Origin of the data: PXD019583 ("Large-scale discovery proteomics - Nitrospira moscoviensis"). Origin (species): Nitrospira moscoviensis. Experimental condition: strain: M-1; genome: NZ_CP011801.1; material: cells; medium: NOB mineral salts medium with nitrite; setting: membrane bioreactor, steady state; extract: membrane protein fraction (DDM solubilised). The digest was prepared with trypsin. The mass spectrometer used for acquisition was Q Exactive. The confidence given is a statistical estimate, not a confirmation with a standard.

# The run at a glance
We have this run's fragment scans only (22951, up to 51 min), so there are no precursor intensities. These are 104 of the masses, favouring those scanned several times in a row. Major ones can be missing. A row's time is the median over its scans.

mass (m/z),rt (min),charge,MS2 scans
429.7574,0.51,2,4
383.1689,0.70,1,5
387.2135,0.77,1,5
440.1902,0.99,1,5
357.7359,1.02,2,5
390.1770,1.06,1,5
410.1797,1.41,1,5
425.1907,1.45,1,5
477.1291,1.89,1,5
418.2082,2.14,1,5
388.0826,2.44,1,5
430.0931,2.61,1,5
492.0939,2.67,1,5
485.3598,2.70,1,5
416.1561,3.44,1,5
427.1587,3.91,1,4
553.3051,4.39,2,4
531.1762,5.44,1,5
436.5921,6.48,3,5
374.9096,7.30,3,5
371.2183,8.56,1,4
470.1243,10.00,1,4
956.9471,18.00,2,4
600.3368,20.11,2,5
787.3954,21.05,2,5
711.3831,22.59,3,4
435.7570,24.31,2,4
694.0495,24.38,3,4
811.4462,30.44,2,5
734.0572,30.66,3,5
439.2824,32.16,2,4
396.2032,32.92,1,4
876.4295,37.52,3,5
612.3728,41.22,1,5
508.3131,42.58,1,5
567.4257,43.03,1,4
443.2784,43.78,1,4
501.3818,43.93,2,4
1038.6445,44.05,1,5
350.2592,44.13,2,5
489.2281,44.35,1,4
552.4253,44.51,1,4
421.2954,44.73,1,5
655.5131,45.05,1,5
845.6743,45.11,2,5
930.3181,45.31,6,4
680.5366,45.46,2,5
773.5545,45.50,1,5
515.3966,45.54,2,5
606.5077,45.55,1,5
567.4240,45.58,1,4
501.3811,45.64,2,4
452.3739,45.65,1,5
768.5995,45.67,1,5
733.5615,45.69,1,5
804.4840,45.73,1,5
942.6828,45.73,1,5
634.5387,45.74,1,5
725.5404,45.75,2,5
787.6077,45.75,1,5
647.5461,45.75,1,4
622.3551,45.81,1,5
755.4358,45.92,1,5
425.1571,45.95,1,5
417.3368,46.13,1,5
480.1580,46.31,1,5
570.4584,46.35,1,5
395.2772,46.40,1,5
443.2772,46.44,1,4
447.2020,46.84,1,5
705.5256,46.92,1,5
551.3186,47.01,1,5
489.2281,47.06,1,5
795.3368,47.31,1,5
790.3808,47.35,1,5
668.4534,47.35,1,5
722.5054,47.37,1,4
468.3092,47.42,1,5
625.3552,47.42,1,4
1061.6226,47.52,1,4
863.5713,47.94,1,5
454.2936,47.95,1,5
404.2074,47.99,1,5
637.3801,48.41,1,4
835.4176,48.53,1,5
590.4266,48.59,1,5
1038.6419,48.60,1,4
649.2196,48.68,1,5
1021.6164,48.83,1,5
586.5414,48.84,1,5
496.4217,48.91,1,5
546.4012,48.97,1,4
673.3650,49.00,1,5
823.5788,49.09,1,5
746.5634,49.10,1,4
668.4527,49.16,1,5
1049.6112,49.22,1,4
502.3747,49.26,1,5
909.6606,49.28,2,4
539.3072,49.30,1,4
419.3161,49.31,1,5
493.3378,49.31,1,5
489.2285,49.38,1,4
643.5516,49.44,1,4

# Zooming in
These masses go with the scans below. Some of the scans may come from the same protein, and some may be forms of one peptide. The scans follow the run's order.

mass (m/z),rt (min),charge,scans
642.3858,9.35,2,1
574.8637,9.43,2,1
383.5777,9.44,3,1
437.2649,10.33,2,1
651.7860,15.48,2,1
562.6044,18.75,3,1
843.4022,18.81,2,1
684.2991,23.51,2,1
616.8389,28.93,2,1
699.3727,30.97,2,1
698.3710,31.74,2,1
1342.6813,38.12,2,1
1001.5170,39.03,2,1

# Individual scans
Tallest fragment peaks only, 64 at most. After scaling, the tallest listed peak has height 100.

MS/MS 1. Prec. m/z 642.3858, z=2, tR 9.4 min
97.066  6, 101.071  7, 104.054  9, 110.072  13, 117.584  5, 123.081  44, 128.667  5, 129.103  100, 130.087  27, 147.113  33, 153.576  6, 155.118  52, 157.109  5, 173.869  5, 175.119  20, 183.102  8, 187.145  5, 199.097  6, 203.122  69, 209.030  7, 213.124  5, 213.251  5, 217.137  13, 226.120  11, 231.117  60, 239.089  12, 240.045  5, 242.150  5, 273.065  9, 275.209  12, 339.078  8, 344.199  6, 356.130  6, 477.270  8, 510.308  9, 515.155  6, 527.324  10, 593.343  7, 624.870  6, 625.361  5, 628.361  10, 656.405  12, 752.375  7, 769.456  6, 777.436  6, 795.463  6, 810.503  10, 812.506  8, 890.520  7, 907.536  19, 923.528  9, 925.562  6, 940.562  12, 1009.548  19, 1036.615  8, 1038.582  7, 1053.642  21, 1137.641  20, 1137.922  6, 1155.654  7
Peak assignments: y1 +K 147.11 | y2 +K 275.21 | y6 656.41 | y7 +R 812.51 | y8 +Q 940.56 | y9 +I 1053.64 | y9^2+ 527.32 | b2 +VM 231.12 | b3 +I 344.20 | b5 +QR 628.36 | b9 1009.55 | b10 +K 1137.64 | y1-18 129.10 | y1-17 130.09 | y8-17 923.53 | y9-17 1036.62 | a2 203.12 | internal-IQ 242.15 | Imm-Q 101.07 | Imm-M 104.05
Proposed peptide: VMIQRPLGNKK - secure

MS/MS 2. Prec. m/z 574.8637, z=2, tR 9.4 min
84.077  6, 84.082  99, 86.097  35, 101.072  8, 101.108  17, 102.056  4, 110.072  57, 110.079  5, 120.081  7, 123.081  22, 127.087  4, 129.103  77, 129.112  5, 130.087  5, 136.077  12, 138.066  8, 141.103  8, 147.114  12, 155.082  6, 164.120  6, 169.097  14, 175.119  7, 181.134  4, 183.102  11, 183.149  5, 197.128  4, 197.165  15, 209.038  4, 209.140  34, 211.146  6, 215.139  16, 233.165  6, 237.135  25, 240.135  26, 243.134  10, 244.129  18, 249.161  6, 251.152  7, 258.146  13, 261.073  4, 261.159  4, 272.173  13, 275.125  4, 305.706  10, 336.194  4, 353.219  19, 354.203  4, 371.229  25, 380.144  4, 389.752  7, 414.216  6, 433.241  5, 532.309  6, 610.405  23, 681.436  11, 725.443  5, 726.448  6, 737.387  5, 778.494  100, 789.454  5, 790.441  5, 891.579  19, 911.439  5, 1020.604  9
Peak assignments: y1 +R 175.12 | y2 +P 272.17 | y5 +PIK 610.41 | y5^2+ 305.71 | y6 +A 681.44 | y7 +P 778.49 | y7^2+ 389.75 | y8 +L 891.58 | b2 +KE 258.15 | b3 +L 371.23 | b2-18 240.14 | b3-18 353.22 | b3-17 354.20 | b5-18^2+ 261.16 | a1 101.11 | Imm-K-17 84.08 | Imm-L/I 86.10 | Imm-E 102.06
Proposed peptide: KELPAPIKPR - secure

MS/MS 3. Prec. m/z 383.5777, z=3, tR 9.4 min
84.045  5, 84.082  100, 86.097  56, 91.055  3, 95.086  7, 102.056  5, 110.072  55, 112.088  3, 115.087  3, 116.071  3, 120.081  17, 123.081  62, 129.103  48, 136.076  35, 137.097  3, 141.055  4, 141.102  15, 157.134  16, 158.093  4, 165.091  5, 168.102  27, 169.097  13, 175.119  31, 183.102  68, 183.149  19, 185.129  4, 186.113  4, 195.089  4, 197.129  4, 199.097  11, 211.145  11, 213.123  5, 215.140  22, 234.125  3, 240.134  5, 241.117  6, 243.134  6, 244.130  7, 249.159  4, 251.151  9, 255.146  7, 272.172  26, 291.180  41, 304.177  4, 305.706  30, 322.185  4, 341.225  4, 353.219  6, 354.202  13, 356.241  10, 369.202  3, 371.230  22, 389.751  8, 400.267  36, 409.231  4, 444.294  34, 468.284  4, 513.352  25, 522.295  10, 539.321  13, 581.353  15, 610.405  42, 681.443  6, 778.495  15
The same neutral mass as scan 2, in a different charge state and at about the same time. Shared peaks include scan 2's b3, y1, y2, y5, y5^2+, y6, y7 and y7^2+.
Peak assignments: y1 +R 175.12 | y2 +P 272.17 | y3 +K 400.27 | y4 +I 513.35 | y5 +P 610.41 | y5^2+ 305.71 | y6 +A 681.44 | y6^2+ 341.23 | y7 +P 778.50 | y7^2+ 389.75 | b3 +KEL 371.23 | b4 +P 468.28 | b5 +A 539.32 | y1-17 158.09 | y2-17 255.15 | b2-18 240.13 | b2-17 241.12 | b3-18 353.22 | b3-17 354.20 | b5-17 522.30 | Imm-E-18 84.05 | Imm-K-17 84.08 | Imm-L/I 86.10 | Imm-E 102.06 | Imm-R-17 112.09
Proposed peptide: KELPAPIKPR - secure

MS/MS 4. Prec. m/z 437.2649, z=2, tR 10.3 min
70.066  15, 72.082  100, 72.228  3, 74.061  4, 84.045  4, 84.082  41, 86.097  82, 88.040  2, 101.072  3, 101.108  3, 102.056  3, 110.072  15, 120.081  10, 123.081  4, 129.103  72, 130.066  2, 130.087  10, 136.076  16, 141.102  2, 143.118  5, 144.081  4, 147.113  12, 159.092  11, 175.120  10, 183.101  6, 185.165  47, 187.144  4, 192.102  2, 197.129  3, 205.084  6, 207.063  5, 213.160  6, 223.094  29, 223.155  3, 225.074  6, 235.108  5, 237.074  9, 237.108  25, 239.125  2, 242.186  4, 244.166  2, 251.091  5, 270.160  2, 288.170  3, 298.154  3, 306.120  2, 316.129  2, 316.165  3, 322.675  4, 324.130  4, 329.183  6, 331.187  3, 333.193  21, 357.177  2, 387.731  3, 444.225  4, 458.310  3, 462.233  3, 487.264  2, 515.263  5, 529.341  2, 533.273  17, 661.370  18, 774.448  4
Peak assignments: y1 +K 147.11 | y2 +W 333.19 | y3 +E 462.23 | y4 +A 533.27 | y5 +K 661.37 | y5^2+ 331.19 | y6 +L 774.45 | y6^2+ 387.73 | b2 +VL 213.16 | y1-18 129.10 | y1-17 130.09 | y2-17 316.17 | y3-18 444.23 | y4-18 515.26 | y5-17^2+ 322.68 | a2 185.17 | internal-LK 242.19 | internal-EW 316.13 | internal-KAE 329.18 | Imm-V 72.08 | Imm-E-18 84.05 | Imm-K-17 84.08 | Imm-L/I 86.10 | Imm-K 101.11 | Imm-E 102.06 | Imm-W 159.09
Proposed peptide: VLKAEWK - secure

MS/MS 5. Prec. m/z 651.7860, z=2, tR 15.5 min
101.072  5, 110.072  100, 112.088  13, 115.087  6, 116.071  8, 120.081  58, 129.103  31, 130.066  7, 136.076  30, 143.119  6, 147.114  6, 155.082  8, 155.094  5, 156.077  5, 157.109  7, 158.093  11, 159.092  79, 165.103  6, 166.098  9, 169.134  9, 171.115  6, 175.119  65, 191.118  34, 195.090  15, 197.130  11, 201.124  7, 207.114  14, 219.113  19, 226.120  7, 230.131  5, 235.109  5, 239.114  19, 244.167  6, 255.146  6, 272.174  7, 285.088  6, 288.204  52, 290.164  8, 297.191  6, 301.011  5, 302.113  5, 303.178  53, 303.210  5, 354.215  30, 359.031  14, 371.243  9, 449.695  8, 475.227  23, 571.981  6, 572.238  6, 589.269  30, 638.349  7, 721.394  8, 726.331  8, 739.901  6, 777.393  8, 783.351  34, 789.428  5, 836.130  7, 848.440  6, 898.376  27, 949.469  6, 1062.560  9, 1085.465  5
Peak assignments: y1 +R 175.12 | y3 +AG 303.18 | y5 +GD 475.23 | y6 +N 589.27 | y7 +H 726.33 | y8 +G 783.35 | y9 +D 898.38 | y9^2+ 449.70 | b2 +FA 219.11 | y1-18 157.11 | y1-17 158.09 | y6-17 572.24 | a2 191.12 | internal-GH 195.09 | internal-WD 302.11 | Imm-H 110.07 | Imm-R-17 112.09 | Imm-F 120.08 | Imm-W 159.09
Proposed peptide: FAWDGHNGDAGR - secure

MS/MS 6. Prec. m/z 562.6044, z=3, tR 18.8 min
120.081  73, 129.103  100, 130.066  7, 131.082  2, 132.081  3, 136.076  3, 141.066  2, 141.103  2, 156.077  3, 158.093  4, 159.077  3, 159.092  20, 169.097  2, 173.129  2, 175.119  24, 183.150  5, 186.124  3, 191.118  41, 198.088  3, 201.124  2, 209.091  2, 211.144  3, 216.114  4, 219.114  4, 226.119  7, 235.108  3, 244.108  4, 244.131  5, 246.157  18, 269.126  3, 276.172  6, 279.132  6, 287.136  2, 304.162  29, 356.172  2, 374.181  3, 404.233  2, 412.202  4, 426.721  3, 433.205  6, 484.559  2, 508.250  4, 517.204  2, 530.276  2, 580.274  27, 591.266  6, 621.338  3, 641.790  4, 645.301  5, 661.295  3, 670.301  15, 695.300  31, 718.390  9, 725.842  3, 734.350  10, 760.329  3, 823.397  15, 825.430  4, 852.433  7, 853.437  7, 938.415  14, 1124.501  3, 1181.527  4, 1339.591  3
Peak assignments: y1 +R 175.12 | y2 +E 304.16 | y3 +E 433.21 | y4 +F 580.27 | y5 +D 695.30 | y6 +K 823.40 | y6^2+ 412.20 | y7 +D 938.42 | y8 +W 1124.50 | y9 +G 1181.53 | y9^2+ 591.27 | y10^2+ +T 641.79 | y11 +G 1339.59 | y11^2+ 670.30 | y12^2+ +K 734.35 | b2 +AF 219.11 | b4 +KG 404.23 | y1-17 158.09 | y2-17 287.14 | y11-18^2+ 661.30 | y12-17^2+ 725.84 | a2 191.12 | internal-GT-28 131.08 | internal-GT-18 141.07 | internal-GT 159.08 | internal-KG 186.12 | internal-GW-28 216.11 | internal-GW 244.11 | internal-DK 244.13 | internal-FK 276.17 | Imm-F 120.08 | Imm-W 159.09
Proposed peptide: AFKGTGWDKDFEER - secure
Probably co-isolated: IRHTASGELPLFDAR, 3+, precursor 561.64. Ions: y2 246.16 | y4 508.25 | y5 621.34 | y6 718.39 | b8 852.43

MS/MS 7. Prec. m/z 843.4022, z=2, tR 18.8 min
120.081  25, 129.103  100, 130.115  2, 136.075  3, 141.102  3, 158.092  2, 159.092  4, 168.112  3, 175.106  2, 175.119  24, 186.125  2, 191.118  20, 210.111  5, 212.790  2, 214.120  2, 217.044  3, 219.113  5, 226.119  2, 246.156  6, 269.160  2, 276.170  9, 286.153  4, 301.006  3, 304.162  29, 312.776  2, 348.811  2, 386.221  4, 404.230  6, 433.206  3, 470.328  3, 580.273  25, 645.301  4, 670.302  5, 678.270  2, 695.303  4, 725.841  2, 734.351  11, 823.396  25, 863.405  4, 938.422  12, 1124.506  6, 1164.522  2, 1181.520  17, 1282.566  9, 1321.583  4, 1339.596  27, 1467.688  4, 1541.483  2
The same neutral mass as scan 6, in a different charge state and at about the same time. The peaks in common include scan 6's y5, y6, y7, y8, y9, y11, y11^2+ and y12^2+.
Peak assignments: y1 +R 175.12 | y2 +E 304.16 | y3 +E 433.21 | y4 +F 580.27 | y5 +D 695.30 | y6 +K 823.40 | y7 +D 938.42 | y8 +W 1124.51 | y9 +G 1181.52 | y10 +T 1282.57 | y11 +G 1339.60 | y11^2+ 670.30 | y12 +K 1467.69 | y12^2+ 734.35 | b2 +AF 219.11 | b4 +KG 404.23 | b8 863.41 | y1-17 158.09 | y2-18 286.15 | y5-17 678.27 | y11-18 1321.58 | y12-17^2+ 725.84 | b4-18 386.22 | a2 191.12 | internal-KG 186.13 | internal-FK 276.17 | Imm-F 120.08 | Imm-W 159.09
Proposed peptide: AFKGTGWDKDFEER - secure

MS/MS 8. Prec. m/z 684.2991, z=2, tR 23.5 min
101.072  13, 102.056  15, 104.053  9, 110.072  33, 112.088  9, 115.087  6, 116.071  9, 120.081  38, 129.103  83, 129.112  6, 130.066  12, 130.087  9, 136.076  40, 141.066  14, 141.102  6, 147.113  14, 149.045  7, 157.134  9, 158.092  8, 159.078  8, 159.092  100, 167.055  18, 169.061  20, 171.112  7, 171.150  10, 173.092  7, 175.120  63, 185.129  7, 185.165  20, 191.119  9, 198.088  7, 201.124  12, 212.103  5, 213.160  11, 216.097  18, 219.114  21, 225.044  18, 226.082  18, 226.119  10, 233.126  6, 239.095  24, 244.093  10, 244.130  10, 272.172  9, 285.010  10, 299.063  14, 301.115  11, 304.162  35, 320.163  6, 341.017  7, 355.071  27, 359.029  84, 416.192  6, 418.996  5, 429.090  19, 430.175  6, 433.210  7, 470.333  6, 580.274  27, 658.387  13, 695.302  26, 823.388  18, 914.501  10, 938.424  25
Relative to scan 7, the neutral mass is about 318.21 Da lighter. Recurring here: scan 7's y1, y2, y3, y4, y5 and y7.
Peak assignments: y1 +R 175.12 | y2 +E 304.16 | y3 +E 433.21 | y4 +F 580.27 | y5 +D 695.30 | y7 +DK 938.42 | b3 +(fo)-GTG 244.09 | b4 +W 430.18 | y1-17 158.09 | b2-18 169.06 | b3-18 226.08 | a2 159.08 | a3 216.10 | Imm-E 102.06 | Imm-R-17 112.09 | Imm-F 120.08 | Imm-W 159.09
Proposed peptide: (fo)-GTGWDKDFEER - favoured

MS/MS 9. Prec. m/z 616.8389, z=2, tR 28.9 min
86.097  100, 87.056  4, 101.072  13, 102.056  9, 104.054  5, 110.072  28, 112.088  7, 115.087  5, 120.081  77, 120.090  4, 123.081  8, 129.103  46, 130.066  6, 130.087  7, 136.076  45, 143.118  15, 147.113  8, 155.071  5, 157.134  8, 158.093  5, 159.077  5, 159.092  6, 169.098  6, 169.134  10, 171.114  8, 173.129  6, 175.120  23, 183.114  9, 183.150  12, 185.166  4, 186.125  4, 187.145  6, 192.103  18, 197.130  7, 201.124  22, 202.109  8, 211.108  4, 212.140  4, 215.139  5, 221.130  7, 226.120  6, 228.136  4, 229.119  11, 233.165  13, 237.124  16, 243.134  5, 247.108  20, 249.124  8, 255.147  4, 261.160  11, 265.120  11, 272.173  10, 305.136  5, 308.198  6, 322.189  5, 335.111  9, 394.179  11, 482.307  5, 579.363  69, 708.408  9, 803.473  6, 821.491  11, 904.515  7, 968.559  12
Peak assignments: y1 +R 175.12 | y2 +P 272.17 | y4 +PI 482.31 | y5 +P 579.36 | y6 +E 708.41 | y7 +L 821.49 | y8 +F 968.56 | b2 +YT 265.12 | y1-17 158.09 | y2-17 255.15 | y7-18 803.47 | b2-18 247.11 | b3-18 394.18 | a2 237.12 | internal-LE-28 215.14 | internal-TF-28 221.13 | internal-FL-28 233.17 | internal-LE 243.13 | internal-TF 249.12 | internal-FL 261.16 | internal-PPI 308.20 | Imm-L/I 86.10 | Imm-E 102.06 | Imm-R-17 112.09 | Imm-F 120.08 | Imm-Y 136.08
Proposed peptide: YTFLEPPIPR - secure

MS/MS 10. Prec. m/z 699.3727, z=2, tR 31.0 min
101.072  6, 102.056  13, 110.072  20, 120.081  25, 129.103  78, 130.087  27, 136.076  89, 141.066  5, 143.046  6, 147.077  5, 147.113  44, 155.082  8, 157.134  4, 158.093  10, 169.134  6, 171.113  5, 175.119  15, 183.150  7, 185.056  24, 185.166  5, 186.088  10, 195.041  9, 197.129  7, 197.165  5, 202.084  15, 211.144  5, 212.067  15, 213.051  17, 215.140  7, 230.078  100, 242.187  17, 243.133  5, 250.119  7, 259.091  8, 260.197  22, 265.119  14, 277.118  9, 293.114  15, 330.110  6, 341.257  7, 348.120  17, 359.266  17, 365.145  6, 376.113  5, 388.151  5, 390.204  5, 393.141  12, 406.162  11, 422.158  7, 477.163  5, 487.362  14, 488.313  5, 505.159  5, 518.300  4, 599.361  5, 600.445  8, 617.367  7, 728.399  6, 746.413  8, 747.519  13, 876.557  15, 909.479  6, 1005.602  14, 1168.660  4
Peak assignments: y1 +K 147.11 | y2 +L 260.20 | y3 +V 359.27 | y4 +K 487.36 | y5 +L 600.45 | y6 +F 747.52 | y7 +E 876.56 | y8 +E 1005.60 | y9 +Y 1168.66 | b2 +DN 230.08 | b3 +Y 393.14 | y1-18 129.10 | y1-17 130.09 | y2-18 242.19 | y3-18 341.26 | b2-18 212.07 | b2-17 213.05 | b3-17 376.11 | b4-17 505.16 | a2 202.08 | a3 365.15 | internal-EE 259.09 | internal-YE-28 265.12 | internal-EF 277.12 | internal-YE 293.11 | internal-EEF-18 388.15 | internal-EFL 390.20 | internal-EEF 406.16 | internal-YEE 422.16 | internal-EFLK 518.30 | Imm-E 102.06 | Imm-F 120.08 | Imm-Y 136.08
Proposed peptide: DNYEEFLKVLK - secure

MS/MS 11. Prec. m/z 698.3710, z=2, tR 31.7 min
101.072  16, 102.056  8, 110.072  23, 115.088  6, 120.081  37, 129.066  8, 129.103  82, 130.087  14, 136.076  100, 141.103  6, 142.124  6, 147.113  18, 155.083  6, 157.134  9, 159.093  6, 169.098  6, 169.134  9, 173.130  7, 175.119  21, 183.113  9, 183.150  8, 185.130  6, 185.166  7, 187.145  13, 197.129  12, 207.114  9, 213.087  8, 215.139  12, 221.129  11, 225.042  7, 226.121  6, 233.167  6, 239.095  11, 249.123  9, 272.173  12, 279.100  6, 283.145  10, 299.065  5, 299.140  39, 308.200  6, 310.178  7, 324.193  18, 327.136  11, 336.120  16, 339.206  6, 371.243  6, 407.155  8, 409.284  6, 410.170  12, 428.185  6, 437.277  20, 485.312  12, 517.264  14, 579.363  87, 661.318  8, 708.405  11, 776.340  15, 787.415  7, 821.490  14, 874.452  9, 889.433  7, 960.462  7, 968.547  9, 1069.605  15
Against scan 9, this peptide measures about 163.06 Da heavier. The peaks in common include scan 9's y1, y2, y5, y6 and y7. Shifted by that mass: scan 9's b2 to 428.19 (b3 here).
Peak assignments: y1 +R 175.12 | y2 +P 272.17 | y5 +PPI 579.36 | y6 +E 708.41 | y7 +L 821.49 | y9 +TF 1069.61 | b2 +YY 327.14 | b3 +T 428.19 | b3-18 410.17 | a2 299.14 | internal-PPI 308.20 | Imm-E 102.06 | Imm-F 120.08 | Imm-Y 136.08
Proposed peptide: YYTFLEPPIPR - secure

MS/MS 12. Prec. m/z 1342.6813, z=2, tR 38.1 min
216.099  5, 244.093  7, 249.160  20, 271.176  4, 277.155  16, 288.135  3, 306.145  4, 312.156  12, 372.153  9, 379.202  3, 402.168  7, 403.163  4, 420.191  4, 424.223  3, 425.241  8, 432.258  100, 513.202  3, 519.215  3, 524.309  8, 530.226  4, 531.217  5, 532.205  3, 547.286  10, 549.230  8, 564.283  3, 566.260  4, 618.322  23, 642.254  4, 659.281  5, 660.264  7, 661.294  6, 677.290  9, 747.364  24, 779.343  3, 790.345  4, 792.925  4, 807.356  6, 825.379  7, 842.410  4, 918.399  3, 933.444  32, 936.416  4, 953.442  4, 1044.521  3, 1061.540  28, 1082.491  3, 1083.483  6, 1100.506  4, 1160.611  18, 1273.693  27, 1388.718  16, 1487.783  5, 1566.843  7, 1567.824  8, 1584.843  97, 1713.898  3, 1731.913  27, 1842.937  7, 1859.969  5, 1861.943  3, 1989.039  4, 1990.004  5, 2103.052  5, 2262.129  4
Peak assignments: y4 432.26 | y5 +D 547.29 | y6 +A 618.32 | y7 +E 747.36 | y8 +W 933.44 | y9 +K 1061.54 | y10 +V 1160.61 | y11 +I 1273.69 | y12 +D 1388.72 | y13 +V 1487.78 | y14 +P 1584.84 | y14^2+ 792.93 | y15 +F 1731.91 | y16 +Q 1859.97 | y18 +NE 2103.05 | b2 +YL 277.16 | b3 +F 424.22 | b7 825.38 | b8 +Q 953.44 | b9 +F 1100.51 | y2-17 271.18 | y9-17 1044.52 | y14-18 1566.84 | y14-17 1567.82 | y15-18 1713.90 | y16-17 1842.94 | b5-18 564.28 | b8-17 936.42 | b9-18 1082.49 | b9-17 1083.48 | a2 249.16 | internal-TN 216.10 | internal-NE 244.09 | internal-FGT-18 288.14 | internal-FGT 306.15 | internal-PVD 312.16 | internal-NEQ 372.15 | internal-FGTN 420.19 | internal-PVDI 425.24 | internal-PVDIV 524.31
Proposed peptide: YLFGTNEQFPVDIVKWEADGSIR - secure

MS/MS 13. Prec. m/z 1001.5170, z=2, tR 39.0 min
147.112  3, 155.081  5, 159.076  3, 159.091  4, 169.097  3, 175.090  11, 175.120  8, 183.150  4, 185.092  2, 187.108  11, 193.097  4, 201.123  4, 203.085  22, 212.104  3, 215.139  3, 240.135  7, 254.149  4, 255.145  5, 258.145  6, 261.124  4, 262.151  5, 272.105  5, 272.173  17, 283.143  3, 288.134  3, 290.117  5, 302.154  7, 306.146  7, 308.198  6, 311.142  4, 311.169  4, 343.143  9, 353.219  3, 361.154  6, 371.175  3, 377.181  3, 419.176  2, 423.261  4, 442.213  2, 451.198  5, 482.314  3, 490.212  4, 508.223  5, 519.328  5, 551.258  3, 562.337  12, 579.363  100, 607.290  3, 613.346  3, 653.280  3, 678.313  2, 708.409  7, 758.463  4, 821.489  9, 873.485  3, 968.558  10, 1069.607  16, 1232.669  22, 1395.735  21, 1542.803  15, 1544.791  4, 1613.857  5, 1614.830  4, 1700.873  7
Relative to scan 11, the neutral mass is about 606.29 Da heavier. The peaks in common include scan 11's y1, y2, y5, y6, y7 and y9.
Peak assignments: y1 +R 175.12 | y2 +P 272.17 | y4 +PI 482.31 | y5 +P 579.36 | y6 +E 708.41 | y7 +L 821.49 | y8 +F 968.56 | y9 +T 1069.61 | y10 +Y 1232.67 | y11 +Y 1395.74 | y12 +F 1542.80 | y14 +SA 1700.87 | b2 +MA 203.09 | b3 +V 302.15 | b6 +SAF 607.29 | y2-17 255.15 | y5-17 562.34 | b4-18 371.18 | b5-18 442.21 | a2 175.09 | internal-SA 159.08 | internal-VS-18 169.10 | internal-VS 187.11 | internal-AVS-18 240.14 | internal-AVS 258.15 | internal-FY-28 283.14 | internal-SAF-18 288.13 | internal-SAF 306.15 | internal-PPI 308.20 | internal-FY 311.14
Proposed peptide: MAVSAFYYTFLEPPIPR - secure

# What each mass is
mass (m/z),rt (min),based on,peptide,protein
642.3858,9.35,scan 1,VMIQRPLGNKK,"Putative Nitrite oxidoreductase, cytochrome c containing membrane subunit (A0A0K2GHE3)"
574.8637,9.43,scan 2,KELPAPIKPR,"Putative Nitrite oxidoreductase, cytochrome c containing membrane subunit (A0A0K2GHE3)"
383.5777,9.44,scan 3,KELPAPIKPR,"Putative Nitrite oxidoreductase, cytochrome c containing membrane subunit (A0A0K2GHE3)"
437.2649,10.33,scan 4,VLKAEWK,"Putative Nitrite oxidoreductase, cytochrome c containing membrane subunit (A0A0K2GHE3)"
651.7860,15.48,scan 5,FAWDGHNGDAGR,"Putative Nitrite oxidoreductase, cytochrome c containing membrane subunit (A0A0K2GHE3)"
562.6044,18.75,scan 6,AFKGTGWDKDFEER,"Putative Nitrite oxidoreductase, cytochrome c containing membrane subunit (A0A0K2GHE3)"
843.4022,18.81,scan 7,AFKGTGWDKDFEER,"Putative Nitrite oxidoreductase, cytochrome c containing membrane subunit (A0A0K2GHE3)"
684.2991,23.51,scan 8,(fo)-GTGWDKDFEER (uncertain),"Putative Nitrite oxidoreductase, cytochrome c containing membrane subunit (A0A0K2GHE3), if the peptide is right"
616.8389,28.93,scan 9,YTFLEPPIPR,"Putative Nitrite oxidoreductase, cytochrome c containing membrane subunit (A0A0K2GHE3)"
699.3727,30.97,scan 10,DNYEEFLKVLK,"Putative Nitrite oxidoreductase, cytochrome c containing membrane subunit (A0A0K2GHE3)"
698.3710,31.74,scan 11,YYTFLEPPIPR,"Putative Nitrite oxidoreductase, cytochrome c containing membrane subunit (A0A0K2GHE3)"
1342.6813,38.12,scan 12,YLFGTNEQFPVDIVKWEADGSIR,"Putative Nitrite oxidoreductase, cytochrome c containing membrane subunit (A0A0K2GHE3)"
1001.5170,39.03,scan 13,MAVSAFYYTFLEPPIPR,"Putative Nitrite oxidoreductase, cytochrome c containing membrane subunit (A0A0K2GHE3)"

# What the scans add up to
- Scans 1, 2, 3, 4, 5, 6, 7, 9, 10, 11, 12 and 13: 10 peptides of Putative Nitrite oxidoreductase, cytochrome c containing membrane subunit (NITMOv2_3640, A0A0K2GHE3). These scans cover residues 431-492, 498-508, 529-540 and 542-558 of its 591 residues. Scan 8 may belong here too.